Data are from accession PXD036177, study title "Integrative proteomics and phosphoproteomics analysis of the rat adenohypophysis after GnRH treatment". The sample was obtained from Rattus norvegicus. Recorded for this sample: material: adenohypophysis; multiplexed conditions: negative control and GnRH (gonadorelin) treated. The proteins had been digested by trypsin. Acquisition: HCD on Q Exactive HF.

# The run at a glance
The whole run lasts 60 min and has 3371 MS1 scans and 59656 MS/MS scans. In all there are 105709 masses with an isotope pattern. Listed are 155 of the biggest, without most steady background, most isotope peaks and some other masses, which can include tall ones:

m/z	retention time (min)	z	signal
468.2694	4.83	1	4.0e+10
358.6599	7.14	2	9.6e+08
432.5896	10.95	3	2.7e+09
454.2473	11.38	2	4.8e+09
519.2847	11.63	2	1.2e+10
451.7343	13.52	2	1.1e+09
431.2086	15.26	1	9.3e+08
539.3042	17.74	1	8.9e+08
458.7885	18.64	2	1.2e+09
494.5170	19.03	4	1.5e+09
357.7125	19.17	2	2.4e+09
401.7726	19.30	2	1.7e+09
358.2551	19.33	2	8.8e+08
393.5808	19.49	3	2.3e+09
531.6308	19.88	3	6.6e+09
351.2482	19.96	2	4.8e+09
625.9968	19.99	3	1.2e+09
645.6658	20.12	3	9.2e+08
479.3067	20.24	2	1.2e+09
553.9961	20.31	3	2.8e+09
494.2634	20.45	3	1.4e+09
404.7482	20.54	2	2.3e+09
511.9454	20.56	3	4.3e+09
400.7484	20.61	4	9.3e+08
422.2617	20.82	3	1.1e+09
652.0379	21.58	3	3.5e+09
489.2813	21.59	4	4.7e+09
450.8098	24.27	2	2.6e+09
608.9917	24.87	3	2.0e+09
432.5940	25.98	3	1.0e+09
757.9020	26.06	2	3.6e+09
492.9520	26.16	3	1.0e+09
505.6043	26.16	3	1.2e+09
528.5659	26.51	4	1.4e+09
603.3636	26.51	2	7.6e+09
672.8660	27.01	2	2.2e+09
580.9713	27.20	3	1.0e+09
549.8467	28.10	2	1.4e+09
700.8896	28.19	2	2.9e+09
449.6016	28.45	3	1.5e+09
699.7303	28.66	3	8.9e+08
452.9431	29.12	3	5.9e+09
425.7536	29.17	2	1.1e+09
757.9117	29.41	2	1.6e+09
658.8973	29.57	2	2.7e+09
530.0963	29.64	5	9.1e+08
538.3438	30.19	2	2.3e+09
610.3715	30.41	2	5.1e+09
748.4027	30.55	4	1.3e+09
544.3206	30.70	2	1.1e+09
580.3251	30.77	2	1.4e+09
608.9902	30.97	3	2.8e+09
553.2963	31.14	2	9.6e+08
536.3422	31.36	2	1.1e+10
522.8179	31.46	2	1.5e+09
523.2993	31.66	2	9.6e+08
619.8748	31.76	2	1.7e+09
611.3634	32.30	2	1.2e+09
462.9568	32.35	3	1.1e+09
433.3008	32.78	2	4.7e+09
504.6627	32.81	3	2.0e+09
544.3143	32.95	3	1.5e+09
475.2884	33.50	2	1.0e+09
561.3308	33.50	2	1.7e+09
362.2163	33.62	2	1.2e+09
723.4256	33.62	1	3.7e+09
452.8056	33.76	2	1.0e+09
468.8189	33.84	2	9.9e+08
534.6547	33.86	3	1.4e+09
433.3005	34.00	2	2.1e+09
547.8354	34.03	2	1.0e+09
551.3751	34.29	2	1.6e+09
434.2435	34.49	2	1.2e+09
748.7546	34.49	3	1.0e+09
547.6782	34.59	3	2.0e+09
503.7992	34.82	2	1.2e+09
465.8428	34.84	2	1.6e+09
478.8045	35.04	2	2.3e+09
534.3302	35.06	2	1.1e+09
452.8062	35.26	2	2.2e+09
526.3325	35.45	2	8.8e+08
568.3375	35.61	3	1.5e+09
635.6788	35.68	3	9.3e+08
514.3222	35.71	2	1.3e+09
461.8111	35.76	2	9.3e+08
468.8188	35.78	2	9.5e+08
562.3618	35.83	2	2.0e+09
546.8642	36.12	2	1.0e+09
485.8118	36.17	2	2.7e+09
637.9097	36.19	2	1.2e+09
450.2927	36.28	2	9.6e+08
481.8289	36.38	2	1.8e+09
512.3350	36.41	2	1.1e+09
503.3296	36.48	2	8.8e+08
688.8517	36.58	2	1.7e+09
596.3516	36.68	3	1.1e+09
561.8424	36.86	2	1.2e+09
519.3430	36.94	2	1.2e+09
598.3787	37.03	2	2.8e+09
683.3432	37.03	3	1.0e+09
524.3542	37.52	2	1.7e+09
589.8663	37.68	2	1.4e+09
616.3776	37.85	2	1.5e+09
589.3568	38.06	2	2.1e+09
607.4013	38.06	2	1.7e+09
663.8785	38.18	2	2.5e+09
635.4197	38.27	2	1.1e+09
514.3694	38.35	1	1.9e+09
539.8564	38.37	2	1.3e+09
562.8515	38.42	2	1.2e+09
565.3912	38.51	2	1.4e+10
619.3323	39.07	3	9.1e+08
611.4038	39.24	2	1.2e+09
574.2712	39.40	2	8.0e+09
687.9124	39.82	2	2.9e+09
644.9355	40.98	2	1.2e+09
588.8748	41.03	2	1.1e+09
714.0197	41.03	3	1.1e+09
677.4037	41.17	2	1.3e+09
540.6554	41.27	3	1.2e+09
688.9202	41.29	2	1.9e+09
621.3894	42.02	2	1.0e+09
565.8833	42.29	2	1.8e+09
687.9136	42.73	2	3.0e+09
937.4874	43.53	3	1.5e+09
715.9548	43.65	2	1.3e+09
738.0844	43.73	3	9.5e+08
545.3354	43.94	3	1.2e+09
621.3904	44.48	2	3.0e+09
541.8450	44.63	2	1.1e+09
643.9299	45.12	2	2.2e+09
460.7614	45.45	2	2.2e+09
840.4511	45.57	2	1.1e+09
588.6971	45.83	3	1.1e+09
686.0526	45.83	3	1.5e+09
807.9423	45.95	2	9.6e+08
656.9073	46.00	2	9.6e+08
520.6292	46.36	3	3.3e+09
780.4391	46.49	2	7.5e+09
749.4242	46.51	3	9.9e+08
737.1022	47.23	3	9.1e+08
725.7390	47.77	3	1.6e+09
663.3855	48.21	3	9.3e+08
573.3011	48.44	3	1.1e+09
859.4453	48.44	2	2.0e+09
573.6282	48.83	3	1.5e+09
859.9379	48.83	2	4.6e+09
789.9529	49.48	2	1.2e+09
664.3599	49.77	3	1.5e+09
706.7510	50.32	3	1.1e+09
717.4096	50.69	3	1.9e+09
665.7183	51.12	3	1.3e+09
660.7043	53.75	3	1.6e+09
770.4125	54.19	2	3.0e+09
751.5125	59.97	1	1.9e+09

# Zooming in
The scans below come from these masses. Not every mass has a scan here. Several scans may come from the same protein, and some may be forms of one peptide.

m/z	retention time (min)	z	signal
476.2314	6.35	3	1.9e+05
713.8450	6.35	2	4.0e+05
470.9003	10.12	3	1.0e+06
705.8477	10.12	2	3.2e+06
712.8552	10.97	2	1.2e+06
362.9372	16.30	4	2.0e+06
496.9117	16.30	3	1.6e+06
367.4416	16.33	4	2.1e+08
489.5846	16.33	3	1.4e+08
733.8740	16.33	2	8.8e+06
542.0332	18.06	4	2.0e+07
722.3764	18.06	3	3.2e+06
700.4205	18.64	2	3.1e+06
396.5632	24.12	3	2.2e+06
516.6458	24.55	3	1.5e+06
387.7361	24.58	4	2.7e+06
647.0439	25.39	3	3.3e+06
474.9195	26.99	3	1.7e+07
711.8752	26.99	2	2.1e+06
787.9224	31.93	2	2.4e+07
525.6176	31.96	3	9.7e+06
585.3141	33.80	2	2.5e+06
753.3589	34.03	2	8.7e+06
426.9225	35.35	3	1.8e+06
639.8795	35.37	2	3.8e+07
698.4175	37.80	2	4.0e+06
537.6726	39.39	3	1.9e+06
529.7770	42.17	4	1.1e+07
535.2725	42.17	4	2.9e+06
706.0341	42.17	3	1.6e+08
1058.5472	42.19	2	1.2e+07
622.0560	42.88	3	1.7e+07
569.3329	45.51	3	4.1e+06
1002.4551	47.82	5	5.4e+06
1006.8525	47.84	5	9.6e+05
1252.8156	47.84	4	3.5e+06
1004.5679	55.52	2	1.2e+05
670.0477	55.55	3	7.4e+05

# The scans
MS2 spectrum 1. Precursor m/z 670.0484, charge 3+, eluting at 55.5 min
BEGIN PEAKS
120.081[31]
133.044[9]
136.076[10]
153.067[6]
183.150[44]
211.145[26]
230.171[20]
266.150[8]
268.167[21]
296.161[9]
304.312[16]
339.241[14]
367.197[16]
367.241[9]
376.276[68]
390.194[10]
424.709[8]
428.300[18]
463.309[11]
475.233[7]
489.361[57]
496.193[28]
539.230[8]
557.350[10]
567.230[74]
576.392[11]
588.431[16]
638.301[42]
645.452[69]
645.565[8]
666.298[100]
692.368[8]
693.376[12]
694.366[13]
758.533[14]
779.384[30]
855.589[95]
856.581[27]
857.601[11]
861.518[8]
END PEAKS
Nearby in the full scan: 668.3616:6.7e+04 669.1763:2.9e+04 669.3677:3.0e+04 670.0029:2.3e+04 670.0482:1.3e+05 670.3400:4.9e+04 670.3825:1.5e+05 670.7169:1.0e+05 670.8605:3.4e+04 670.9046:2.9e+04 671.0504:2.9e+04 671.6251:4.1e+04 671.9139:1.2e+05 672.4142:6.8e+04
Putative IDs:
1) (+229.16)-C(+47.98)DAVLC(+57.02)TLPLGVLK(+229.16) (good, 90%)
Source protein: Lysine-specific histone demethylase (Kdm1a, A0ABK0LI04)
Identified fragments: 666.298 -> b4, 855.589 -> y6, 567.230 -> b3, 645.452 -> y4, 376.276 -> y1, 489.361 -> y2, 183.150 -> internal LP-28, 638.301 -> a4, 779.384 -> b5, 496.193 -> b2, 211.145 -> internal LP, 268.167 -> internal PLG, 230.171 -> cleaved tag, 428.300 -> y6^2+, 588.431 -> y3, 758.533 -> y5, 133.044 -> C(cam) immonium, 539.230 -> a3

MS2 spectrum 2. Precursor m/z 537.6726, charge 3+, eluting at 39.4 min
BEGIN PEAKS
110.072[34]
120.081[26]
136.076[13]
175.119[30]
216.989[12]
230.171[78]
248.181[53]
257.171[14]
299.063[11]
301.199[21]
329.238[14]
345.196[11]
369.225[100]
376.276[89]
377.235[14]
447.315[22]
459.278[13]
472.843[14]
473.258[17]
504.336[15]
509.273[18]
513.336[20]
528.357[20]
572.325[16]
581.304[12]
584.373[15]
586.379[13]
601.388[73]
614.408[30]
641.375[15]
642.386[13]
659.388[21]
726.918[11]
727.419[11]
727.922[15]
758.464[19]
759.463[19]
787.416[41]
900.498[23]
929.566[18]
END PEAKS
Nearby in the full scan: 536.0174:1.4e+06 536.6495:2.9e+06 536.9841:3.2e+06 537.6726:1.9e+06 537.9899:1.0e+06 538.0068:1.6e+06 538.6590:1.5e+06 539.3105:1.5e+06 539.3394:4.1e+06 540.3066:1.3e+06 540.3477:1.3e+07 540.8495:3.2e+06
Putative IDs: unknown

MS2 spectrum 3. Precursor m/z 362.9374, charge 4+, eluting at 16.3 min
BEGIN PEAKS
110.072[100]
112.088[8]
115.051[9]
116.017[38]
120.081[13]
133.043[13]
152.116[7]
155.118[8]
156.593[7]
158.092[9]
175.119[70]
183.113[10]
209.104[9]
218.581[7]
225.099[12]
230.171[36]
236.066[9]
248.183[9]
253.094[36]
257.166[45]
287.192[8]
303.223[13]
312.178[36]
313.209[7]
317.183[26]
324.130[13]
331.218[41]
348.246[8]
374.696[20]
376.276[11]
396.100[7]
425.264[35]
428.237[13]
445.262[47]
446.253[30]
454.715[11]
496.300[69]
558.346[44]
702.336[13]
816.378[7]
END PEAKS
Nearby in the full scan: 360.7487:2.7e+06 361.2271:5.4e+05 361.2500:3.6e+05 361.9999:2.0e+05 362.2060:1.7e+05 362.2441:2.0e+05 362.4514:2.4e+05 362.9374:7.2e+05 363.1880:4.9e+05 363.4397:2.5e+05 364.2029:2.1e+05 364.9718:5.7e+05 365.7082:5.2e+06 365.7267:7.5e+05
Putative IDs:
1) (+229.16)-TD(-18.01)LC(+57.02)DHALHR (tentative, 50%)
2) (+229.16)-T(-18.01)DLC(+57.02)DHALHR (speculative, 15%)
3) (+229.16)-TDLC(+57.02)D(-18.01)HALHR (speculative, 10%)
Same sequence; the site is what is uncertain.
Source protein: Canopy 2 homolog (Zebrafish) (Cnpy2, A0A8I6APW9), if the peptide is right
Identified fragments (best match): 110.072 -> H immonium, 175.119 -> y1, 496.300 -> y4, 331.218 -> b1, 230.171 -> cleaved tag, 253.094 -> internal DH, 312.178 -> y2, 425.264 -> y3, 317.183 -> y5^2+, 374.696 -> y6^2+, 324.130 -> internal DHA, 133.043 -> C(cam) immonium, 428.237 -> b2, 303.223 -> a1, 225.099 -> internal DH-28, 454.715 -> y7^2+, 209.104 -> internal HA, 158.092 -> y1-17, 112.088 -> R-17 immonium, 816.378 -> b5, 156.593 -> y2^2+

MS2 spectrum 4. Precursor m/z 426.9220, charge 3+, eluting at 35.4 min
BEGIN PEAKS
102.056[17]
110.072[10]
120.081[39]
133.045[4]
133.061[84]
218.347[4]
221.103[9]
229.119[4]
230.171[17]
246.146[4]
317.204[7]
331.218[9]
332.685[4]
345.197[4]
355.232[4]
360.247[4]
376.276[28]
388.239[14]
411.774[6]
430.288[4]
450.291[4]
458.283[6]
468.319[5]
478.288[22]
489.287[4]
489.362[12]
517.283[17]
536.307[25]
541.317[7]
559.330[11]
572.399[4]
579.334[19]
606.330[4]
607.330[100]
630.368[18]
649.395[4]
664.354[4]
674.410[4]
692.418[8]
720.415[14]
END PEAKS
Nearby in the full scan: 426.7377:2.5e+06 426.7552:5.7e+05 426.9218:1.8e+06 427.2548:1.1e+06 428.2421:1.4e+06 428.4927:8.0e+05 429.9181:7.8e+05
Putative IDs:
1) (+229.16)-DLTALC(+57.02)K(+229.16) (firm, 99%)
Source protein: Lysine-specific histone demethylase (Kdm1a, A0ABK0LI04)
Identified fragments: 376.276 -> y1, 536.307 -> y2, 630.368 -> b4, 230.171 -> cleaved tag, 559.330 -> b3, 317.204 -> a1, 541.317 -> b3-18, 458.283 -> b2, 345.197 -> b1, 133.045 -> C(cam) immonium, 430.288 -> a2, 649.395 -> y3

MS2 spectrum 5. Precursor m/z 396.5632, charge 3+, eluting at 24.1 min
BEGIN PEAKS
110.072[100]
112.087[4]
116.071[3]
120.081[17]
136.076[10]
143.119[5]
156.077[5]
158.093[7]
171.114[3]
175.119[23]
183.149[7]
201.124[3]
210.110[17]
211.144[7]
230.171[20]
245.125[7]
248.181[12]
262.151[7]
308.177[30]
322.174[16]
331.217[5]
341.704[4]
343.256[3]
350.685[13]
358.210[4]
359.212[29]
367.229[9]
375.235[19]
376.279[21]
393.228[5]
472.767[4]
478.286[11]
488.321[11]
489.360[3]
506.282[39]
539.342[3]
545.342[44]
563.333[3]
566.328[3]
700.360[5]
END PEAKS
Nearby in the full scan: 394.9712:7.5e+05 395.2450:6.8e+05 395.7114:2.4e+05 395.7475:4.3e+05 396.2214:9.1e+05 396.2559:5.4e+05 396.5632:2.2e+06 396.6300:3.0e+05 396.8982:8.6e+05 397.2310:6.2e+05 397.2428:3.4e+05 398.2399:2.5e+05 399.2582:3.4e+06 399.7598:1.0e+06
Putative IDs:
1) (+229.16)-EFHGIISR (firm, 99%)
Source protein: Chimaerin (Chn2, A6K0U4)
Identified fragments: 110.072 -> H immonium, 545.342 -> y5, 506.282 -> b2, 359.212 -> b1, 175.119 -> y1, 230.171 -> cleaved tag, 375.235 -> y3, 120.081 -> F immonium, 322.174 -> b3^2+, 350.685 -> b4^2+, 488.321 -> y4, 478.286 -> a2, 245.125 -> y2-17, 158.093 -> y1-17, 262.151 -> y2, 331.217 -> a1, 700.360 -> b4, 143.119 -> internal GI-28, 358.210 -> y3-17, 112.087 -> R-17 immonium, 341.704 -> y6^2+, 171.114 -> internal GI, 201.124 -> internal IS

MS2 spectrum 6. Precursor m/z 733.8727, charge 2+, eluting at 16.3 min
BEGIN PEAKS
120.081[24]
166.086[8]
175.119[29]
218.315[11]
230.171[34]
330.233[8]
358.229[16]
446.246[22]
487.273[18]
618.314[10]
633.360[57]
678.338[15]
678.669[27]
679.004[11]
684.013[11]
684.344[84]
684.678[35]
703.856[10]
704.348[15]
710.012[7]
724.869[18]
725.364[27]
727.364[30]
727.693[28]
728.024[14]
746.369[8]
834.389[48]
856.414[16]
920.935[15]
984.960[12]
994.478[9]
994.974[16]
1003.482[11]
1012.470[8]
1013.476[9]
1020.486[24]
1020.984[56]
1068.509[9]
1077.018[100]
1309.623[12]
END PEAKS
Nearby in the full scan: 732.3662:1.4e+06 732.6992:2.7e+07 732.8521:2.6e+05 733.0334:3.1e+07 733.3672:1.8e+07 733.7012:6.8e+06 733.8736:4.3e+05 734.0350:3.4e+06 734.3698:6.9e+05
Putative IDs:
1) (+229.16)-TDLC(+57.02)DHALHR (good, 90%)
Source protein: Canopy 2 homolog (Zebrafish) (Cnpy2, A0A8I6APW9)
Identified fragments: 633.360 -> y5, 834.389 -> b5, 230.171 -> cleaved tag, 175.119 -> y1, 725.364 -> prec-17^2+, 446.246 -> b2, 724.869 -> prec-18^2+, 1003.482 -> y8-18

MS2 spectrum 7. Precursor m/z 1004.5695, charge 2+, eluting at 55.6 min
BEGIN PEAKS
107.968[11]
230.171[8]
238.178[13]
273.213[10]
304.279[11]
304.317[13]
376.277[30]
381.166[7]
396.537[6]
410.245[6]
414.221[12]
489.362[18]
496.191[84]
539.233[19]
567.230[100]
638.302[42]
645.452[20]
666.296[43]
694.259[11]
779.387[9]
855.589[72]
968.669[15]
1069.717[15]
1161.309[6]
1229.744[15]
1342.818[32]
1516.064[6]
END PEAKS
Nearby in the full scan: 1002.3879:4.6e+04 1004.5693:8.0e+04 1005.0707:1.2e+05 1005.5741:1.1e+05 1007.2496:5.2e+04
The same neutral mass as scan 1, at another charge and at about the same time. The peaks in common include scan 1's b2, b3, b4, b5, y1, y2, y4 and y6.
Putative IDs:
1) (+229.16)-C(+47.98)DAVLC(+57.02)TLPLGVLK(+229.16) (good, 90%)
Source protein: Lysine-specific histone demethylase (Kdm1a, A0ABK0LI04)
Identified fragments: 567.230 -> b3, 496.191 -> b2, 855.589 -> y6, 666.296 -> b4, 638.302 -> a4, 1342.818 -> y10, 376.277 -> y1, 645.452 -> y4, 539.233 -> a3, 489.362 -> y2, 968.669 -> y7, 1229.744 -> y9, 1069.717 -> y8, 779.387 -> b5, 230.171 -> cleaved tag, 381.166 -> b1

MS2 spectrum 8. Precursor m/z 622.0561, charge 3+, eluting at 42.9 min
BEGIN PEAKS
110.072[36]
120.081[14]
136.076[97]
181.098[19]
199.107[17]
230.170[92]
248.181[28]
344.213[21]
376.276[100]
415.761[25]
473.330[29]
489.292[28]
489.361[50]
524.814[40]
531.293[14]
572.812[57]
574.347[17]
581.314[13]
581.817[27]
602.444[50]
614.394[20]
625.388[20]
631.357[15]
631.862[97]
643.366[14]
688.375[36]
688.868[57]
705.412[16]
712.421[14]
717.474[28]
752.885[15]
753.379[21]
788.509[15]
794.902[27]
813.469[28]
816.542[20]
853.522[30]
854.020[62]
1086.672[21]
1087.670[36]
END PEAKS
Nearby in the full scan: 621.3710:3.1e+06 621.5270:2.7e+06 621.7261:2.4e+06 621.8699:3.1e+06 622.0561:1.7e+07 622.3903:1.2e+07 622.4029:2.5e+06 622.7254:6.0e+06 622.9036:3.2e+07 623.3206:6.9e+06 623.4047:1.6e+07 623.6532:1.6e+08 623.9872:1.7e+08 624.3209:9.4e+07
Putative IDs:
1) (+229.16)-NK(+229.16)EFAVDIIK(+229.16) (firm, 99%)
Source protein: inorganic diphosphatase (Ppa1, Q499R7)
Identified fragments: 376.276 -> y1, 631.862 -> b7^2+, 230.170 -> cleaved tag, 602.444 -> y3, 489.361 -> y2, 524.814 -> b5^2+, 489.292 -> b4^2+, 717.474 -> y4, 415.761 -> b3^2+, 344.213 -> b1, 816.542 -> y5, 574.347 -> b6^2+, 705.412 -> internal K(+229.16)EFA, 120.081 -> F immonium

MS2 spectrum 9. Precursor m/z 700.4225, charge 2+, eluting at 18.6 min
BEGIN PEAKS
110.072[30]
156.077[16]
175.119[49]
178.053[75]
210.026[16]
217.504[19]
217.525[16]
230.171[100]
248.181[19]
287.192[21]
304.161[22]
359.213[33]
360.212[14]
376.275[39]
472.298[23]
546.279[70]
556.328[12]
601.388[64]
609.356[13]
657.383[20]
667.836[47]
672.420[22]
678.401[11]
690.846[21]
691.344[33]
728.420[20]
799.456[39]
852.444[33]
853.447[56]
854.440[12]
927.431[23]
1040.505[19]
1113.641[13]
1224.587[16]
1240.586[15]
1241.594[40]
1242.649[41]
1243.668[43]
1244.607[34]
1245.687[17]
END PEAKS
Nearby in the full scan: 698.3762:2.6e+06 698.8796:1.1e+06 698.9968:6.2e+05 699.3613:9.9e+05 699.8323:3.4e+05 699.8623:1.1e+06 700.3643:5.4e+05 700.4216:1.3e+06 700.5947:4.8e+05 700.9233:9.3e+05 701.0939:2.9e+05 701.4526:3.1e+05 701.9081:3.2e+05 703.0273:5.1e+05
Putative IDs:
1) (+229.16)-GPTATAAPQK(+229.16) (firm, 99%)
Source protein: tryptophan--tRNA ligase (Wars2, F1M8H2)
Identified fragments: 230.171 -> cleaved tag, 601.388 -> y3, 376.275 -> y1, 799.456 -> b7, 672.420 -> y4, 287.192 -> b1, 728.420 -> b6, 657.383 -> b5, 1113.641 -> y9, 556.328 -> b4

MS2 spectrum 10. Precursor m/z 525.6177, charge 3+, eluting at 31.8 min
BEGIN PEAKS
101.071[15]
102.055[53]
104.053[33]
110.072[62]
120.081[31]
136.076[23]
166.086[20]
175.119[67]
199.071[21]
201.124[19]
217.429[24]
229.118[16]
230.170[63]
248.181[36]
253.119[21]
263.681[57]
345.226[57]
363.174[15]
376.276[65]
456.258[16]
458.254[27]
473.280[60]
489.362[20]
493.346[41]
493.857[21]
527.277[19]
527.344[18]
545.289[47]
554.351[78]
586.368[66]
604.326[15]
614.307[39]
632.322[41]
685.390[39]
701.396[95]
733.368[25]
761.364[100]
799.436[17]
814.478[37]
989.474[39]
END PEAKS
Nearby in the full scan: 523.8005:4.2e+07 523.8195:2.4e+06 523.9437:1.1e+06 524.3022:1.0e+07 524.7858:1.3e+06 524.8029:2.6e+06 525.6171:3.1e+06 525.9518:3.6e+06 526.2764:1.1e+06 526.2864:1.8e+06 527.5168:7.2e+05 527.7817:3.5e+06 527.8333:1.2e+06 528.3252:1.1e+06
Putative IDs:
1) (+229.16)-NGGSSELDLQGIR (firm, 99%)
Source protein: Canopy 2 homolog (Zebrafish) (Cnpy2, A0A8I6APW9)
Identified fragments: 761.364 -> b6, 701.396 -> y6, 175.119 -> y1, 586.368 -> y5, 230.170 -> cleaved tag, 473.280 -> y4, 345.226 -> y3, 102.055 -> E immonium, 545.289 -> b4, 632.322 -> b5, 989.474 -> b8, 614.307 -> b5-18, 814.478 -> y7, 458.254 -> b3, 733.368 -> a6, 527.277 -> b4-18, 201.124 -> internal LD-28, 456.258 -> y4-17, 229.118 -> internal LD, 101.071 -> Q immonium, 604.326 -> a5

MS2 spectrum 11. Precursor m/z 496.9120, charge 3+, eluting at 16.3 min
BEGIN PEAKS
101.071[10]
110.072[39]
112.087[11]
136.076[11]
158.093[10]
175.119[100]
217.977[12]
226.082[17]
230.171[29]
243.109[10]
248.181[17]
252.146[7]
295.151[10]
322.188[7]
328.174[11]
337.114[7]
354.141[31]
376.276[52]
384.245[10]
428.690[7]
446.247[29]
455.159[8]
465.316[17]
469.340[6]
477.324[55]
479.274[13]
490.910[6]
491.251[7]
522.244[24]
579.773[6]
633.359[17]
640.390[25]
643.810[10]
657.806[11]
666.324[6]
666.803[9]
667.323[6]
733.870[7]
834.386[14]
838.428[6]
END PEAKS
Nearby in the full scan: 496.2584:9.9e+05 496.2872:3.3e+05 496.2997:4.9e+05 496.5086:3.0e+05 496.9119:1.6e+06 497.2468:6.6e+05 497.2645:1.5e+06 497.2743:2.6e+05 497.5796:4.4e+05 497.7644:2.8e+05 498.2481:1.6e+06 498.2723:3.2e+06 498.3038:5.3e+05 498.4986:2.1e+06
Putative IDs:
1) (+229.16)-TDLC(+57.02)DHALHR and a sodium ion in place of a proton (+21.982 Da), position not fixed by the fragments (speculative, 30%)
Source protein: Canopy 2 homolog (Zebrafish) (Cnpy2, A0A8I6APW9), if the peptide is right
Identified fragments: 175.119 -> y1, 110.072 -> H immonium, 230.171 -> cleaved tag, 446.247 -> b2, 522.244 -> y8^2+, 633.359 -> y5, 479.274 -> y4-17, 657.806 -> b9^2+, 112.087 -> R-17 immonium, 295.151 -> y2-17, 158.093 -> y1-17, 322.188 -> internal HAL, 490.910 -> prec-18^3+

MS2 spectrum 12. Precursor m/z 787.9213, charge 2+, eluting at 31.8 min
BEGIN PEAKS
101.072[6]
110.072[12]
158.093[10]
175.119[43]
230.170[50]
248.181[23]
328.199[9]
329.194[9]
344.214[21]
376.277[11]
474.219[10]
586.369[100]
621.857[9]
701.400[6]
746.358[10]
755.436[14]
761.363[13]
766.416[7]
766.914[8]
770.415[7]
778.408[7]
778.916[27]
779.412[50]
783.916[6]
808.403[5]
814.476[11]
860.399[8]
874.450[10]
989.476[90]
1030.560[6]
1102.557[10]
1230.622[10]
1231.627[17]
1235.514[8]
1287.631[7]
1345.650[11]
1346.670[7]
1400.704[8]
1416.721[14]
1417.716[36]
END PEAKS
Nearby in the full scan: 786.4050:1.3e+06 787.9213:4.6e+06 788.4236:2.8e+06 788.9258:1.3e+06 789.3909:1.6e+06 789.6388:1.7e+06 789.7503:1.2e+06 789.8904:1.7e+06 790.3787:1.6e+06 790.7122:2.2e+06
The same neutral mass as scan 10, at another charge and at about the same time. Recurring here: that scan's b6, b8, y1, y5, y6 and y7.
Putative IDs:
1) (+229.16)-NGGSSELDLQGIR (firm, 99%)
Source protein: Canopy 2 homolog (Zebrafish) (Cnpy2, A0A8I6APW9)
Identified fragments: 586.369 -> y5, 989.476 -> b8, 230.170 -> cleaved tag, 779.412 -> prec-17^2+, 175.119 -> y1, 778.916 -> prec-18^2+, 344.214 -> b1, 1231.627 -> y12, 761.363 -> b6, 814.476 -> y7, 1102.557 -> b9, 1230.622 -> b10, 874.450 -> b7, 158.093 -> y1-17, 328.199 -> y3-17, 1400.704 -> b12, 1287.631 -> b11, 701.400 -> y6, 101.072 -> Q immonium, 1030.560 -> y9

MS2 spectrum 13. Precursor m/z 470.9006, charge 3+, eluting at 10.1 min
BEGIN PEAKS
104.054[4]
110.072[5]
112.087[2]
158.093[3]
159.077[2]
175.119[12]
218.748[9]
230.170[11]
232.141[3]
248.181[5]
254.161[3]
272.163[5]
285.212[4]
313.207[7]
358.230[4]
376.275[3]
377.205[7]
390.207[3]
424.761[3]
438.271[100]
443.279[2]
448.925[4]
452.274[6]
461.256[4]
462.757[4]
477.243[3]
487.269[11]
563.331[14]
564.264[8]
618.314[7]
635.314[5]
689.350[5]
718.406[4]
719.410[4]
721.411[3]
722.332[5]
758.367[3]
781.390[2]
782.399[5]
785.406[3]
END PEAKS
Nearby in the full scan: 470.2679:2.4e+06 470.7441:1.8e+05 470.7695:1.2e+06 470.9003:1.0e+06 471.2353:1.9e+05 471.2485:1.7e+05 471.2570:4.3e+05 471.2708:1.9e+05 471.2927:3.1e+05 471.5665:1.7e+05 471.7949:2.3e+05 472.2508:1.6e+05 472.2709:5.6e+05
Putative IDs:
1) (+229.16)-QEMASASSSQR (firm, 99%)
Source protein: Heterogeneous nuclear ribonucleoprotein A1 (Hnrnpa1, P04256)
Identified fragments: 175.119 -> y1, 487.269 -> b2, 230.170 -> cleaved tag, 618.314 -> b3, 635.314 -> y6, 689.350 -> b4, 104.054 -> M immonium, 358.230 -> b1, 477.243 -> y4, 758.367 -> b5-18, 158.093 -> y1-17, 390.207 -> y3, 112.087 -> R-17 immonium

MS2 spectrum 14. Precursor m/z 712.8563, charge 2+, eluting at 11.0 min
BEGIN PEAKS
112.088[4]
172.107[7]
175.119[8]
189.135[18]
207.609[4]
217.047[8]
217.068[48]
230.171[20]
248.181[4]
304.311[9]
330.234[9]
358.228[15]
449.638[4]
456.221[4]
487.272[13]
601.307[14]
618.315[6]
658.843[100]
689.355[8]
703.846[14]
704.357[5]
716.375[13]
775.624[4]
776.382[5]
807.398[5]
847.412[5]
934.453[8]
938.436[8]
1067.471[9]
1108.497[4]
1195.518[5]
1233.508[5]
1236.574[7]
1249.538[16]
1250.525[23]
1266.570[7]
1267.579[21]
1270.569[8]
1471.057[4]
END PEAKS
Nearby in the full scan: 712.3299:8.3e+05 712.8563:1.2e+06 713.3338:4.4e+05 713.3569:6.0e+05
Against scan 13, the neutral mass is about 14.02 Da heavier. The peaks in common include that scan's b1, b2, b3 and b4. Moved by the same mass: that scan's y1 to 189.135.
Putative IDs:
1) (+229.16)-QEMASASSSQR(+14.02) (good, 90%)
Source protein: Heterogeneous nuclear ribonucleoprotein A1 (Hnrnpa1, P04256)
Identified fragments: 230.171 -> cleaved tag, 189.135 -> y1, 358.228 -> b1, 703.846 -> prec-18^2+, 487.272 -> b2, 1067.471 -> y10, 330.234 -> a1, 934.453 -> b7, 689.355 -> b4, 938.436 -> y9, 1236.574 -> b10, 172.107 -> y1-17, 618.315 -> b3, 776.382 -> b5, 807.398 -> y8, 847.412 -> b6

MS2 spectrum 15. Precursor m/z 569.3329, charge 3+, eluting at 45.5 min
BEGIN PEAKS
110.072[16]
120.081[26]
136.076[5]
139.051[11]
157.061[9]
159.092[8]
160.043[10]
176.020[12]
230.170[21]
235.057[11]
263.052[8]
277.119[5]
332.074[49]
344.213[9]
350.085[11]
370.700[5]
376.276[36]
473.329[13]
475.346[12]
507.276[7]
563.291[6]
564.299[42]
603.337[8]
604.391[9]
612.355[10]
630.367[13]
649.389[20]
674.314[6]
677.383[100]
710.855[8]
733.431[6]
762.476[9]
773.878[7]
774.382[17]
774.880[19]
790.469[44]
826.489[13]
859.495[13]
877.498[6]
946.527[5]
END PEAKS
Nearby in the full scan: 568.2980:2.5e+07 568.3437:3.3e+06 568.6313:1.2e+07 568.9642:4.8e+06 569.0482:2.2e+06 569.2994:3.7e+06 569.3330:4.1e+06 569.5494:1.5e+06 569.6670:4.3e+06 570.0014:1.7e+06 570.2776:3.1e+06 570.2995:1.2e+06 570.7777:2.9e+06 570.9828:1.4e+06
Putative IDs:
1) (+229.16)-ELASPVFEEVK(+229.16) (firm, 99%)
Source protein: tryptophan--tRNA ligase (Wars2, F1M8H2)
Identified fragments: 376.276 -> y1, 120.081 -> F immonium, 230.170 -> cleaved tag, 630.367 -> b4, 826.489 -> b6, 475.346 -> y2, 612.355 -> b4-18, 604.391 -> y3, 733.431 -> y4

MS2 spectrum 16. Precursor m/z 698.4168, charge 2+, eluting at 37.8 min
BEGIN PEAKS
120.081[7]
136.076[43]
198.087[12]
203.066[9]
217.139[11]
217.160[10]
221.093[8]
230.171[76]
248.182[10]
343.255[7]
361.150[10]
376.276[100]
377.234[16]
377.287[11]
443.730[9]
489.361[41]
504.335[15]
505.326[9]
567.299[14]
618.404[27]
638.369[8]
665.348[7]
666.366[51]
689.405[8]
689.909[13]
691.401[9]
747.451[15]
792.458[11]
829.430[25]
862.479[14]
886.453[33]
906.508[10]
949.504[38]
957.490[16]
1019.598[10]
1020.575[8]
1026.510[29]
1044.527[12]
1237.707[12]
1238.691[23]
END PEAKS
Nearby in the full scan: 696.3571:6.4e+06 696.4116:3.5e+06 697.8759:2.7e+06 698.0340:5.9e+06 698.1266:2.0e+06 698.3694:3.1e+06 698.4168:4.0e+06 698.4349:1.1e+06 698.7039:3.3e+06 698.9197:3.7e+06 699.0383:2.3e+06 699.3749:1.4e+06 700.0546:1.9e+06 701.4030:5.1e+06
Putative IDs:
1) (+229.16)-FINSSLEK(+229.16) (firm, 99%)
Source protein: WD repeat-containing protein 76 (Wdr76, A0ABK0L1C9)
Identified fragments: 376.276 -> y1, 230.171 -> cleaved tag, 618.404 -> y3, 377.234 -> b1, 689.909 -> prec-17^2+, 792.458 -> y5, 1019.598 -> y7, 906.508 -> y6, 691.401 -> b4, 505.326 -> y2, 1020.575 -> b7, 689.405 -> prec-18^2+, 120.081 -> F immonium

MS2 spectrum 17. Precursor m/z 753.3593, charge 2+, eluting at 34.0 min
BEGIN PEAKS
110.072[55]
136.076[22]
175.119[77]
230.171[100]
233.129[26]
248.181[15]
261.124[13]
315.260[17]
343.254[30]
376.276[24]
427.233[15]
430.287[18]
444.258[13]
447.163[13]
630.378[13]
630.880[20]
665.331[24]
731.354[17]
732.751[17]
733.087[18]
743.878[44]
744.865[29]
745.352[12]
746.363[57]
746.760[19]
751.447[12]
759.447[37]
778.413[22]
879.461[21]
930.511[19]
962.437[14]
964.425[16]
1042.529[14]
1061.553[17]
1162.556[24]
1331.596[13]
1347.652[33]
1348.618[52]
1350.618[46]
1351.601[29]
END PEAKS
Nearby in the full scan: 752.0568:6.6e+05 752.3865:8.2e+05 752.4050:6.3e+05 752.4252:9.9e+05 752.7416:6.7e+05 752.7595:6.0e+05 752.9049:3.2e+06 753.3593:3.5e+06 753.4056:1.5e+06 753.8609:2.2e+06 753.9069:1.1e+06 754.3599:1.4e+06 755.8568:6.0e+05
Putative IDs:
1) (+229.16)-GC(+57.02)AFLTYC(+57.02)ER (firm, 99%)
Source protein: CUGBP Elav-like family member 4 (Celf4, A0A8I5ZKE7)
Identified fragments: 230.171 -> cleaved tag, 175.119 -> y1, 665.331 -> b4, 136.076 -> Y immonium, 778.413 -> b5, 879.461 -> b6, 1042.529 -> b7, 447.163 -> y3-17, 1331.596 -> b9

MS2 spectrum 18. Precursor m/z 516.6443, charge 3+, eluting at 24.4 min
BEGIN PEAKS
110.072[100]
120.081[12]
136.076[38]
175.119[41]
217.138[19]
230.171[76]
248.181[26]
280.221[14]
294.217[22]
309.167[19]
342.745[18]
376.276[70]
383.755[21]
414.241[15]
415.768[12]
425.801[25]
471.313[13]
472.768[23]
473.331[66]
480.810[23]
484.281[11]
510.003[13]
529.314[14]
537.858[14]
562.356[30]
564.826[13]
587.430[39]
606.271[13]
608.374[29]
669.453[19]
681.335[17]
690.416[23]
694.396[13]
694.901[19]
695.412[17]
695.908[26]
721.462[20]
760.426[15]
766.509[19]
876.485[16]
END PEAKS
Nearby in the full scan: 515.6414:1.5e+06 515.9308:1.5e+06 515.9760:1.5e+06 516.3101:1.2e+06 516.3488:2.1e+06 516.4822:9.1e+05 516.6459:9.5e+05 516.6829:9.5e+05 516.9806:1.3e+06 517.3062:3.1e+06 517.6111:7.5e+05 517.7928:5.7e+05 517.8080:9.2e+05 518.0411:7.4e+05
Putative IDs:
1) (+229.16)-LQHLHQWK(+229.16) (firm, 99%)
Source protein: tryptophan--tRNA ligase (Wars2, F1M8H2)
Identified fragments: 110.072 -> H immonium, 230.171 -> cleaved tag, 376.276 -> y1, 562.356 -> y2, 608.374 -> b3, 690.416 -> y3, 721.462 -> b4, 414.241 -> y4^2+, 471.313 -> b2

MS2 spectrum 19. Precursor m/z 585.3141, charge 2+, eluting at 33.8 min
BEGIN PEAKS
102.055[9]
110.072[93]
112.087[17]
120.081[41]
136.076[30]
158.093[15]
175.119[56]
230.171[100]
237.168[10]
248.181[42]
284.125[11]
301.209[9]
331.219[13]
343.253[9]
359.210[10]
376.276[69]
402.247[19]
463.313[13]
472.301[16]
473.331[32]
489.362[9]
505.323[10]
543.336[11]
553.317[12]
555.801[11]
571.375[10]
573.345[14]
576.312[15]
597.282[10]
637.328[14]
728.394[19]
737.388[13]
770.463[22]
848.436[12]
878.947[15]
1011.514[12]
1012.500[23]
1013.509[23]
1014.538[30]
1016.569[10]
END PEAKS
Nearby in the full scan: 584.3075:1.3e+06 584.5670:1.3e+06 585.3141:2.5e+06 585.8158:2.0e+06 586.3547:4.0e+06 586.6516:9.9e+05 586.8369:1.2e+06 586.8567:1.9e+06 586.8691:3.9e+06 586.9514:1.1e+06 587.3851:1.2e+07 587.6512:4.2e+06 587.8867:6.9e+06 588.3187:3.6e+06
Putative IDs:
1) (+229.16)-TIQ(+0.98)MGSFR (firm, 98%)
Source protein: Canopy 2 homolog (Zebrafish) (Cnpy2, A0A8I6APW9)
Identified fragments: 230.171 -> cleaved tag, 175.119 -> y1, 120.081 -> F immonium, 112.087 -> R-17 immonium, 158.093 -> y1-17, 576.312 -> prec-18^2+, 573.345 -> b3, 331.219 -> b1, 848.436 -> b6, 597.282 -> y5

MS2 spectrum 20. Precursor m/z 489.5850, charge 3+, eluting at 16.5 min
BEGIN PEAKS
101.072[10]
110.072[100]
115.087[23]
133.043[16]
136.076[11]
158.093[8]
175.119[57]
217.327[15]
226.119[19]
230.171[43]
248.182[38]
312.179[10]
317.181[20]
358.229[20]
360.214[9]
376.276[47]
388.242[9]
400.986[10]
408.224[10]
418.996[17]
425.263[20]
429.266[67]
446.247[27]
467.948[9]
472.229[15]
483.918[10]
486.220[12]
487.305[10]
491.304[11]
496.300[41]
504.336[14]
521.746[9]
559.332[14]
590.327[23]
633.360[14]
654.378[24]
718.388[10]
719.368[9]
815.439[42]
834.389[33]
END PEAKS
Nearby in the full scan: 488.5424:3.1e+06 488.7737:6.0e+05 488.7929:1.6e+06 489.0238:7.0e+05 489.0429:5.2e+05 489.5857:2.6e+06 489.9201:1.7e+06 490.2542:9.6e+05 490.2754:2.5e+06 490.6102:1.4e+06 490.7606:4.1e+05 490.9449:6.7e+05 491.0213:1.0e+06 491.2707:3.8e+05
Same neutral mass as scan 6, in a different charge state and at about the same time. The peaks in common include that scan's b2, b5, y1 and y5.
Putative IDs:
1) (+229.16)-TDLC(+57.02)DHALHR (firm, 99%)
Source protein: Canopy 2 homolog (Zebrafish) (Cnpy2, A0A8I6APW9)
Identified fragments: 110.072 -> H immonium, 175.119 -> y1, 230.171 -> cleaved tag, 496.300 -> y4, 834.389 -> b5, 446.247 -> b2, 425.263 -> y3, 317.181 -> y5^2+, 133.043 -> C(cam) immonium, 559.332 -> b3, 633.360 -> y5, 312.179 -> y2, 521.746 -> b7^2+, 719.368 -> b4, 158.093 -> y1-17
Further peaks fit a co-eluting peptide: (+229.16)-QAPQPQSSLQR/3 at m/z 490.28, with 429.266 -> b2, 590.327 -> y5, 654.378 -> b4, 718.388 -> y6, 815.439 -> y7

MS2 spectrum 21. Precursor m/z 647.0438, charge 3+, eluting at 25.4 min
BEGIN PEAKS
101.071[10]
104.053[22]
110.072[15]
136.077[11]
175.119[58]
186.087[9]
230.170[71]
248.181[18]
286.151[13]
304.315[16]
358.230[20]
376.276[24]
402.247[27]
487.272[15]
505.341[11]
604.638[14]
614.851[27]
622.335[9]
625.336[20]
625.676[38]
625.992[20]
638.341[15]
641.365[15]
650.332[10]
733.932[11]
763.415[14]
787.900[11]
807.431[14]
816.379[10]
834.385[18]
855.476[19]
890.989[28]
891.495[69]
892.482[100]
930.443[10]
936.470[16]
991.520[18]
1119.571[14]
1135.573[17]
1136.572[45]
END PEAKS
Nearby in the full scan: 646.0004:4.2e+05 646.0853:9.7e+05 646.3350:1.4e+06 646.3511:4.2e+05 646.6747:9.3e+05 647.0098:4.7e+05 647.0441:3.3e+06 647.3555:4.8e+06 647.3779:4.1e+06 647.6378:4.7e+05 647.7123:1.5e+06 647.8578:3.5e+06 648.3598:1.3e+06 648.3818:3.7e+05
Putative IDs:
1) (+229.16)-NEAQEEIYK(+229.16)K(+229.16) (good, 90%)
Source protein: Nucleolar GTP-binding protein 2 (Gnl2, F7ENI9)
Identified fragments: 230.170 -> cleaved tag, 376.276 -> y1, 641.365 -> prec-17^3+, 733.932 -> y8^2+, 136.077 -> Y immonium, 505.341 -> y4^2+, 101.071 -> Q immonium, 930.443 -> b6
Further peaks fit a co-eluting peptide: (+229.16)-QEYLEVQR/2 at m/z 647.36, with 175.119 -> y1, 402.247 -> y3, 487.272 -> b2, 650.332 -> b3, 763.415 -> b4, 807.431 -> y6

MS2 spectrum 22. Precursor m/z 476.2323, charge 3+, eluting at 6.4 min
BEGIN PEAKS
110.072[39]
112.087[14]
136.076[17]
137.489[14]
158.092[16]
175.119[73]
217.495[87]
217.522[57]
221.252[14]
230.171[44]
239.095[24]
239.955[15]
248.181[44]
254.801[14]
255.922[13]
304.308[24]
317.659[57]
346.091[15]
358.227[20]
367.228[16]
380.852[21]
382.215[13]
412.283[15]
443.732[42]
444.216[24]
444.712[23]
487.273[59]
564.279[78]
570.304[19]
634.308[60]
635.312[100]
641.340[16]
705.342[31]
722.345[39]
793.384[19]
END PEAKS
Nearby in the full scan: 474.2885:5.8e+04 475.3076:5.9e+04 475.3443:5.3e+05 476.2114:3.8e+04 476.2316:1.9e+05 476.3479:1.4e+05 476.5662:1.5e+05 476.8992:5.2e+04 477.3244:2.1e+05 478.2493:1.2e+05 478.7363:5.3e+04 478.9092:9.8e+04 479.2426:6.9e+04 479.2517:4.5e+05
Against scan 13, the neutral mass is about 16.00 Da heavier. Shared peaks include scan 13's b1, b2, y1 and y6. Moved by the same mass: scan 13's b3 to 634.308, b4 to 705.342.
Putative IDs:
1) (+229.16)-QEM(+15.99)ASASSSQR (firm, 99%)
Source protein: Heterogeneous nuclear ribonucleoprotein A1 (Hnrnpa1, P04256)
Identified fragments: 635.312 -> y6, 564.279 -> y5, 175.119 -> y1, 634.308 -> b3, 487.273 -> b2, 230.171 -> cleaved tag, 722.345 -> y7, 705.342 -> b4, 358.227 -> b1, 793.384 -> y8, 158.092 -> y1-17, 112.087 -> R-17 immonium

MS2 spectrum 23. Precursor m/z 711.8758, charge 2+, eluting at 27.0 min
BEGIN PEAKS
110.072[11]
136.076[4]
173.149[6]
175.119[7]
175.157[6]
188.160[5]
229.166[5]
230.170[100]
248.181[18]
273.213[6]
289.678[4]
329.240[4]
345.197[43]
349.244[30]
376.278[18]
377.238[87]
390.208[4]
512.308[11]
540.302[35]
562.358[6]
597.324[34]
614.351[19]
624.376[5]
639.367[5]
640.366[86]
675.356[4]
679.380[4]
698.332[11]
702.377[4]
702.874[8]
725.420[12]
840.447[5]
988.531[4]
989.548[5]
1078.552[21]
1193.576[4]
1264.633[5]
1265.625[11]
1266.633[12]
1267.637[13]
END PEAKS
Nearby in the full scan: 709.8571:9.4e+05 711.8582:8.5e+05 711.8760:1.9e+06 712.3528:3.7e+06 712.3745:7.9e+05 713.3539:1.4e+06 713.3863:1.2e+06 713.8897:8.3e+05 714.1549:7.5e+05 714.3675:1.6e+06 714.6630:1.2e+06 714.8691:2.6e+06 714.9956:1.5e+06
Putative IDs:
1) (+229.16)-N(+0.98)THDYWK(+229.16) (firm, 99%)
Source protein: inorganic diphosphatase (Ppa1, Q499R7)
Identified fragments: 230.170 -> cleaved tag, 345.197 -> b1, 1078.552 -> y6, 376.278 -> y1, 725.420 -> y3, 110.072 -> H immonium, 698.332 -> b4, 702.874 -> prec-18^2+, 562.358 -> y2, 840.447 -> y4, 136.076 -> Y immonium

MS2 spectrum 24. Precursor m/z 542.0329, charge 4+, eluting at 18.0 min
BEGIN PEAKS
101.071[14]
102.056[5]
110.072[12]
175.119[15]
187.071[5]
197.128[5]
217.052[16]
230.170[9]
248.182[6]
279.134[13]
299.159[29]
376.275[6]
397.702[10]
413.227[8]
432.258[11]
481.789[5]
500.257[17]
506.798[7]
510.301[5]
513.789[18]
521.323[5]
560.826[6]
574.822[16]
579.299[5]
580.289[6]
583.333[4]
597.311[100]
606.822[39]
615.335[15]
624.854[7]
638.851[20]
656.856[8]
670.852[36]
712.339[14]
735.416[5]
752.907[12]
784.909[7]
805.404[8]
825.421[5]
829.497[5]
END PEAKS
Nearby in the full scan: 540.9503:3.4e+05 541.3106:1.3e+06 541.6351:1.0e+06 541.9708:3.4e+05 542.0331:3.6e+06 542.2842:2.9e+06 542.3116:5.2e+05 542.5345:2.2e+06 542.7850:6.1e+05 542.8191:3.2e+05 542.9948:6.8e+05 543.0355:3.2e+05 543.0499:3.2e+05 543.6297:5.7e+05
Putative IDs:
1) (+229.16)-M(+15.99)K(+229.16)EYGEQIDPSTHR (firm, 99%)
Source protein: Canopy 2 homolog (Zebrafish) (Cnpy2, A0A8I6APW9)
Identified fragments: 597.311 -> y5, 606.822 -> b6^2+, 670.852 -> b7^2+, 299.159 -> y5^2+, 513.789 -> b4^2+, 500.257 -> y4, 175.119 -> y1, 712.339 -> y6, 101.071 -> Q immonium, 110.072 -> H immonium, 432.258 -> b3^2+, 230.170 -> cleaved tag, 413.227 -> y3, 784.909 -> b9^2+, 580.289 -> y5-17, 579.299 -> y5-18, 825.421 -> y7, 102.056 -> E immonium, 187.071 -> internal GE

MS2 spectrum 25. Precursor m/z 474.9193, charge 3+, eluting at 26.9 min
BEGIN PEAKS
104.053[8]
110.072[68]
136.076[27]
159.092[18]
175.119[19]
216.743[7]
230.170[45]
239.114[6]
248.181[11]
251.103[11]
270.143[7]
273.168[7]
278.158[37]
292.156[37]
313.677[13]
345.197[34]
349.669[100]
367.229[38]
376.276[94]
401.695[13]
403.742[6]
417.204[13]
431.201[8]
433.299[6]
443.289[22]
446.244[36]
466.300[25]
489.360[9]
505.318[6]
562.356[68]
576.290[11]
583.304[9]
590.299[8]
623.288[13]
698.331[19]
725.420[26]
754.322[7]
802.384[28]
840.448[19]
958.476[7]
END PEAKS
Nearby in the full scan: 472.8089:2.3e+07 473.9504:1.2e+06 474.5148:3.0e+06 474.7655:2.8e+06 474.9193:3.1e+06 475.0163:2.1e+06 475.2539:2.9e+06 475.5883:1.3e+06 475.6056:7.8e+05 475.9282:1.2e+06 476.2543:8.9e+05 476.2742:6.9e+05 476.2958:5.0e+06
The same neutral mass as scan 23, in a different charge state and at about the same time. Recurring here: that scan's b1, b4, y1, y2, y3 and y4.
Putative IDs:
1) (+229.16)-N(+0.98)THDYWK(+229.16) (firm, 99%)
Source protein: inorganic diphosphatase (Ppa1, Q499R7)
Identified fragments: 349.669 -> b4^2+, 376.276 -> y1, 110.072 -> H immonium, 562.356 -> y2, 230.170 -> cleaved tag, 292.156 -> b3^2+, 446.244 -> b2, 345.197 -> b1, 136.076 -> Y immonium, 725.420 -> y3, 840.448 -> y4, 698.331 -> b4, 159.092 -> W immonium, 583.304 -> b3, 431.201 -> b5^2+, 273.168 -> y2-17^2+, 239.114 -> internal TH

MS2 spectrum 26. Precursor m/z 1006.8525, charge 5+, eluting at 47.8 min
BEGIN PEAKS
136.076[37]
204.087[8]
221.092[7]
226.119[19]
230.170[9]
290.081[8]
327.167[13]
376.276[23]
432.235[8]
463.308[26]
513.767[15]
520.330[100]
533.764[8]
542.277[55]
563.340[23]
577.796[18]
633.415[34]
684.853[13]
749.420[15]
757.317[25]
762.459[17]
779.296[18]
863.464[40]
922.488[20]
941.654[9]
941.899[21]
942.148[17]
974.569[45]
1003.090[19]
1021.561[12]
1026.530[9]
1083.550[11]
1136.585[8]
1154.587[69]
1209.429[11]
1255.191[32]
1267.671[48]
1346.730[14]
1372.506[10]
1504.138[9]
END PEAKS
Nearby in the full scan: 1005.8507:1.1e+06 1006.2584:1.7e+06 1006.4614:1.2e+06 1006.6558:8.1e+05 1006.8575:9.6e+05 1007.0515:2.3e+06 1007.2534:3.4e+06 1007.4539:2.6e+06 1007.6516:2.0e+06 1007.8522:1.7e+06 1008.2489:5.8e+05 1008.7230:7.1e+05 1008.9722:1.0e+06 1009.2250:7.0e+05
Putative IDs:
1) (+229.16)-GYIWNYGAIPQTWEDPGHSDEHTGC(+57.02)C(+57.02)GDNDPIDVC(+57.02)EIGSK(+229.16), carrying a sodium ion in place of a proton (+21.982 Da) at an undetermined site (tentative, 40%)
Source protein: inorganic diphosphatase (Ppa1, Q499R7), if the peptide is right
Identified fragments: 520.330 -> y3, 1154.587 -> b8, 1267.671 -> b9, 863.464 -> b5, 136.076 -> Y immonium, 633.415 -> y4, 1255.191 -> y31^3+, 463.308 -> y2, 757.317 -> internal PQTWED, 563.340 -> b3, 376.276 -> y1, 922.488 -> y6, 226.119 -> internal PQ, 1003.090 -> y25^3+, 762.459 -> y5, 749.420 -> b4, 1346.730 -> y10, 327.167 -> internal PQT, 1021.561 -> y7, 1083.550 -> b7, 1504.138 -> y25^2+, 230.170 -> cleaved tag, 1026.530 -> b6, 290.081 -> internal C(+57.02)E, 1136.585 -> y8, 221.092 -> internal YG

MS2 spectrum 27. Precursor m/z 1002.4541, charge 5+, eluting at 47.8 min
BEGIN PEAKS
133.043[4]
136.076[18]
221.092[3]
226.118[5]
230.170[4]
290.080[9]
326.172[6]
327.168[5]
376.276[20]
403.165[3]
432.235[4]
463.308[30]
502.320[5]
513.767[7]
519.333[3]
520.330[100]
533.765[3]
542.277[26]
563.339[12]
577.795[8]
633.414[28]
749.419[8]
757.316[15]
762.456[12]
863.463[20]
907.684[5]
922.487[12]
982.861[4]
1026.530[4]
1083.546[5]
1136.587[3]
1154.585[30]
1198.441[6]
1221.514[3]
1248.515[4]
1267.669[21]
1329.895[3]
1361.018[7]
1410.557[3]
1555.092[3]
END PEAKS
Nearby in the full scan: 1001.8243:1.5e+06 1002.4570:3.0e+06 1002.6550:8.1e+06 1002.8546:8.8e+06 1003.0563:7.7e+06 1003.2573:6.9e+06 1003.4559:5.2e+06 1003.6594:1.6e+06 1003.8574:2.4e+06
Putative IDs:
1) (+229.16)-GYIWNYGAIPQTWEDPGHSDEHTGC(+57.02)C(+57.02)GDNDPIDVC(+57.02)EIGSK(+229.16) (good, 90%)
Source protein: inorganic diphosphatase (Ppa1, Q499R7)
Identified fragments: 520.330 -> y3, 463.308 -> y2, 1154.585 -> b8, 633.414 -> y4, 1267.669 -> b9, 376.276 -> y1, 863.463 -> b5, 136.076 -> Y immonium, 757.316 -> internal PQTWED, 762.456 -> y5, 922.487 -> y6, 563.339 -> b3, 290.080 -> internal C(+57.02)E, 749.419 -> b4, 326.172 -> internal DPI, 502.320 -> y3-18, 1083.546 -> b7, 226.118 -> internal PQ, 327.168 -> internal PQT, 133.043 -> C(cam) immonium, 230.170 -> cleaved tag, 1026.530 -> b6, 1329.895 -> b33^3+, 1136.587 -> y8, 1221.514 -> b30^3+, 403.165 -> internal C(+57.02)EI, 221.092 -> internal YG

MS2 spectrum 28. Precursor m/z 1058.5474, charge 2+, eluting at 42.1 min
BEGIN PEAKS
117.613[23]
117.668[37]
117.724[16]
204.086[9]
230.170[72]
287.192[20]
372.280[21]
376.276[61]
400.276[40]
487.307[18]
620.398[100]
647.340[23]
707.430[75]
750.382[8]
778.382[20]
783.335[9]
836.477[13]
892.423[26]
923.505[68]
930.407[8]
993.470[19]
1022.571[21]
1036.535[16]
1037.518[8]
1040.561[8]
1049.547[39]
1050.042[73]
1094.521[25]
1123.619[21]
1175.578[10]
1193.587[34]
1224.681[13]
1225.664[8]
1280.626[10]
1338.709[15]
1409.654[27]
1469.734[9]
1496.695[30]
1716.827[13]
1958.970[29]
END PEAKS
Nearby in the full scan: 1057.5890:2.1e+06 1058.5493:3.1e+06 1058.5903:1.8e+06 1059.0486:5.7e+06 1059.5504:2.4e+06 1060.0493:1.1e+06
Putative IDs:
1) (+229.16)-GISC(+57.02)MNTTVSESPFK(+229.16) (firm, 99%)
Source protein: inorganic diphosphatase (Ppa1, Q499R7)
Identified fragments: 620.398 -> y3, 707.430 -> y4, 1050.042 -> prec-17^2+, 230.170 -> cleaved tag, 923.505 -> y6, 376.276 -> y1, 400.276 -> b2, 1049.547 -> prec-18^2+, 1193.587 -> b9, 1496.695 -> b12, 1409.654 -> b11, 892.423 -> b6, 1094.521 -> b8, 647.340 -> b4, 1123.619 -> y8, 372.280 -> a2, 1022.571 -> y7, 287.192 -> b1, 778.382 -> b5, 993.470 -> b7, 487.307 -> b3, 1338.709 -> y10, 1224.681 -> y9, 836.477 -> y5, 1716.827 -> y13, 1280.626 -> b10, 1175.578 -> b9-18, 750.382 -> a5

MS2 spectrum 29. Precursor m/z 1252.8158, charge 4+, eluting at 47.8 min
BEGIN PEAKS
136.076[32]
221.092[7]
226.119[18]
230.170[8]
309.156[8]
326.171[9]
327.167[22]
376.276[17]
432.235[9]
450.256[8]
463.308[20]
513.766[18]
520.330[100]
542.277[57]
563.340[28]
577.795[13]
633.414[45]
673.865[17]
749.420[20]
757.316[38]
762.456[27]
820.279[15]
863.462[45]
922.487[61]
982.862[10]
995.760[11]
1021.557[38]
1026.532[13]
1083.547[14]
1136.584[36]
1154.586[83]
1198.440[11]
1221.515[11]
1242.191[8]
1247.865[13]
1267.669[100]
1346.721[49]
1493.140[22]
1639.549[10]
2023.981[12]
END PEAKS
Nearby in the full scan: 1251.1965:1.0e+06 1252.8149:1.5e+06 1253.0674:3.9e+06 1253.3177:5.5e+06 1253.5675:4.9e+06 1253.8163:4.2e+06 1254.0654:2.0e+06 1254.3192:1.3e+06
Same neutral mass as scan 27, at another charge and at about the same time. Shared peaks include scan 27's b30^3+, y1, y2, y3, y4, y5, y6 and y8.
Putative IDs:
1) (+229.16)-GYIWNYGAIPQTWEDPGHSDEHTGC(+57.02)C(+57.02)GDNDPIDVC(+57.02)EIGSK(+229.16) (good, 90%)
Source protein: inorganic diphosphatase (Ppa1, Q499R7)
Identified fragments: 1267.669 -> b9, 520.330 -> y3, 1154.586 -> b8, 922.487 -> y6, 1346.721 -> y10, 633.414 -> y4, 863.462 -> b5, 757.316 -> internal PQTWED, 1021.557 -> y7, 1136.584 -> y8, 136.076 -> Y immonium, 563.340 -> b3, 762.456 -> y5, 327.167 -> internal PQT, 1493.140 -> y25^2+, 463.308 -> y2, 749.420 -> b4, 226.119 -> internal PQ, 673.865 -> y10^2+, 376.276 -> y1, 1083.547 -> b7, 1026.532 -> b6, 1247.865 -> y31^3+, 2023.981 -> b15, 1221.515 -> b30^3+, 995.760 -> y25^3+, 326.171 -> internal DPI, 450.256 -> b2, 230.170 -> cleaved tag, 309.156 -> internal PQT-18, 221.092 -> internal YG

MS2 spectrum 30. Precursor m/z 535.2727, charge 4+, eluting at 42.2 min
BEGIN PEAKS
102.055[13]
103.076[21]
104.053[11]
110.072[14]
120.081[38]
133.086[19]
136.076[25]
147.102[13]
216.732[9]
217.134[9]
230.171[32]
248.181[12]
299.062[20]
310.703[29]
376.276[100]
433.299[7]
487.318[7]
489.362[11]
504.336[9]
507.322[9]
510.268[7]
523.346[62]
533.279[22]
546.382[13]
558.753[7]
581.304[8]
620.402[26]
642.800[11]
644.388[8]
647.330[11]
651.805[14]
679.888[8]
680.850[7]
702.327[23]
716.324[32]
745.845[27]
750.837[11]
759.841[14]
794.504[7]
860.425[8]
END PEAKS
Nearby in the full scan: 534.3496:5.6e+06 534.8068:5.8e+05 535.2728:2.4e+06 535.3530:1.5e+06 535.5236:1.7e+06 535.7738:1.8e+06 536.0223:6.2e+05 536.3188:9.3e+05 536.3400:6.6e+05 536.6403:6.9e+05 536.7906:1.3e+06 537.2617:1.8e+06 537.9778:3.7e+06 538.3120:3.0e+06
Putative IDs:
1) (+229.16)-GISC(+57.02)MNTTVSESPFK(+229.16) with a sodium ion in place of a proton (+21.982 Da); the site is not settled (tentative, 40%)
Source protein: inorganic diphosphatase (Ppa1, Q499R7), if the peptide is right
Identified fragments: 376.276 -> y1, 523.346 -> y2, 120.081 -> F immonium, 230.171 -> cleaved tag, 310.703 -> y3^2+, 620.402 -> y3, 104.053 -> M immonium, 680.850 -> y10^2+

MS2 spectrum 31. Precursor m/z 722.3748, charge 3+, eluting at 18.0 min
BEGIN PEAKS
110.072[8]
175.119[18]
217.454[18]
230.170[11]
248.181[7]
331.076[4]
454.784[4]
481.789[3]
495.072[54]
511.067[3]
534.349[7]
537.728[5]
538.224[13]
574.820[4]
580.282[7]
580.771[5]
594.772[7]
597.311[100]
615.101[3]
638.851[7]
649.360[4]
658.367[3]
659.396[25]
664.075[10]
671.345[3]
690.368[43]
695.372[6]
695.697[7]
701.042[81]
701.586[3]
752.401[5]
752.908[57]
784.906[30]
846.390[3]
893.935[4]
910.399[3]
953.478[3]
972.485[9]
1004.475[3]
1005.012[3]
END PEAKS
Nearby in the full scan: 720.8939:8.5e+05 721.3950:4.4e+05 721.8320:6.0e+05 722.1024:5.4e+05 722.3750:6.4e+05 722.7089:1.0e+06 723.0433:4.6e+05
The same neutral mass as scan 24, in a different charge state and at about the same time. Shared peaks include that scan's b9^2+, y1 and y5.
Putative IDs:
1) (+229.16)-M(+15.99)K(+229.16)EYGEQIDPSTHR (tentative, 60%)
Source protein: Canopy 2 homolog (Zebrafish) (Cnpy2, A0A8I6APW9), if the peptide is right
Identified fragments: 597.311 -> y5, 701.042 -> prec-64^3+, 784.906 -> b9^2+, 175.119 -> y1, 230.170 -> cleaved tag, 110.072 -> H immonium, 580.282 -> y5-17, 953.478 -> y8

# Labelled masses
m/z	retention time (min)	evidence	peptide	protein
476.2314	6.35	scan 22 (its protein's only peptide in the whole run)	(+229.16)-QEM(+15.99)ASASSSQR	Hnrnpa1 (rests on one peptide)
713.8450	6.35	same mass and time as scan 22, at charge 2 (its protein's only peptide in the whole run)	(+229.16)-QEM(+15.99)ASASSSQR	Hnrnpa1 (rests on one peptide)
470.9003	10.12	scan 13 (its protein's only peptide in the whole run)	(+229.16)-QEMASASSSQR	Hnrnpa1 (rests on one peptide)
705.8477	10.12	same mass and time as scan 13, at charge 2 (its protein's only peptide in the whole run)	(+229.16)-QEMASASSSQR	Hnrnpa1 (rests on one peptide)
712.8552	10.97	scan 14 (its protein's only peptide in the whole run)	(+229.16)-QEMASASSSQR(+14.02)	Hnrnpa1 (rests on one peptide)
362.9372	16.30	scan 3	(+229.16)-TD(-18.01)LC(+57.02)DHALHR (uncertain)	Cnpy2, if the peptide is right
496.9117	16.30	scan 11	(+229.16)-TDLC(+57.02)DHALHR and a sodium ion in place of a proton (+21.982 Da), position not fixed by the fragments (only a guess)	Cnpy2, if the peptide is right
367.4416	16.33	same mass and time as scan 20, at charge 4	(+229.16)-TDLC(+57.02)DHALHR	Cnpy2
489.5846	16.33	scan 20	(+229.16)-TDLC(+57.02)DHALHR	Cnpy2
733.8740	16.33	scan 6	(+229.16)-TDLC(+57.02)DHALHR	Cnpy2
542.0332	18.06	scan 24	(+229.16)-M(+15.99)K(+229.16)EYGEQIDPSTHR	Cnpy2
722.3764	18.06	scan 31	(+229.16)-M(+15.99)K(+229.16)EYGEQIDPSTHR (uncertain)	Cnpy2, if the peptide is right
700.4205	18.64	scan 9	(+229.16)-GPTATAAPQK(+229.16)	Wars2
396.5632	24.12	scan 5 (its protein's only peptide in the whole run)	(+229.16)-EFHGIISR	Chn2 (rests on one peptide)
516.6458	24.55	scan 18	(+229.16)-LQHLHQWK(+229.16)	Wars2
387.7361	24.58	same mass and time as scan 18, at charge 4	(+229.16)-LQHLHQWK(+229.16)	Wars2
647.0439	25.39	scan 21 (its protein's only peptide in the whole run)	(+229.16)-NEAQEEIYK(+229.16)K(+229.16)	Gnl2 (rests on one peptide)
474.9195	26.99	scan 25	(+229.16)-N(+0.98)THDYWK(+229.16)	Ppa1
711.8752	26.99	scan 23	(+229.16)-N(+0.98)THDYWK(+229.16)	Ppa1
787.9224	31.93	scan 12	(+229.16)-NGGSSELDLQGIR	Cnpy2
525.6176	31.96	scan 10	(+229.16)-NGGSSELDLQGIR	Cnpy2
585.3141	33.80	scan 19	(+229.16)-TIQ(+0.98)MGSFR	Cnpy2
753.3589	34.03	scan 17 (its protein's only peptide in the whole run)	(+229.16)-GC(+57.02)AFLTYC(+57.02)ER	Celf4 (rests on one peptide)
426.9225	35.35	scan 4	(+229.16)-DLTALC(+57.02)K(+229.16)	Kdm1a
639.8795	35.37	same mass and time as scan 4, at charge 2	(+229.16)-DLTALC(+57.02)K(+229.16)	Kdm1a
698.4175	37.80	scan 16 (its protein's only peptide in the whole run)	(+229.16)-FINSSLEK(+229.16)	Wdr76 (rests on one peptide)
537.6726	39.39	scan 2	unlabelled	-
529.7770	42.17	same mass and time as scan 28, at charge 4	(+229.16)-GISC(+57.02)MNTTVSESPFK(+229.16)	Ppa1
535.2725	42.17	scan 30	(+229.16)-GISC(+57.02)MNTTVSESPFK(+229.16) and a sodium ion in place of a proton (+21.982 Da), position not fixed by the fragments (only a guess)	Ppa1, if the peptide is right
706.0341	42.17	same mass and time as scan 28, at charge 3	(+229.16)-GISC(+57.02)MNTTVSESPFK(+229.16)	Ppa1
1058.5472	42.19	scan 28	(+229.16)-GISC(+57.02)MNTTVSESPFK(+229.16)	Ppa1
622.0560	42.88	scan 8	(+229.16)-NK(+229.16)EFAVDIIK(+229.16)	Ppa1
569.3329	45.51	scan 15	(+229.16)-ELASPVFEEVK(+229.16)	Wars2
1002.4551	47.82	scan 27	(+229.16)-GYIWNYGAIPQTWEDPGHSDEHTGC(+57.02)C(+57.02)GDNDPIDVC(+57.02)EIGSK(+229.16)	Ppa1
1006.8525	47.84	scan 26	(+229.16)-GYIWNYGAIPQTWEDPGHSDEHTGC(+57.02)C(+57.02)GDNDPIDVC(+57.02)EIGSK(+229.16) plus a sodium ion in place of a proton (+21.982 Da), site not determined (only a guess)	Ppa1, if the peptide is right
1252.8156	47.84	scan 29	(+229.16)-GYIWNYGAIPQTWEDPGHSDEHTGC(+57.02)C(+57.02)GDNDPIDVC(+57.02)EIGSK(+229.16)	Ppa1
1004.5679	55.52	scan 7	(+229.16)-C(+47.98)DAVLC(+57.02)TLPLGVLK(+229.16)	Kdm1a
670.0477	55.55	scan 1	(+229.16)-C(+47.98)DAVLC(+57.02)TLPLGVLK(+229.16)	Kdm1a

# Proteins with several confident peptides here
- Scans 1, 4 and 7: 2 peptides of Lysine-specific histone demethylase (Kdm1a, A0ABK0LI04). These scans cover residues 486-492 and 618-631 of its 860 residues.
- Scans 6, 10, 12, 19, 20 and 24: 4 peptides of Canopy 2 homolog (Zebrafish) (Cnpy2, A0A8I6APW9). These scans cover residues 50-57, 89-102, 112-124 and 168-177 of its 182 residues. Scans 3, 11 and 31 may belong here too.
- Scans 8, 23, 25, 27, 28 and 29: 4 peptides of inorganic diphosphatase (Ppa1, Q499R7). These scans cover residues 131-170, 254-270 and 281-295 of its 331 residues. Scans 26 and 30 may belong here too.
- Scans 9, 15 and 18: 3 peptides of tryptophan--tRNA ligase (Wars2, F1M8H2). These scans cover residues 22-31, 145-152 and 353-363 of its 369 residues.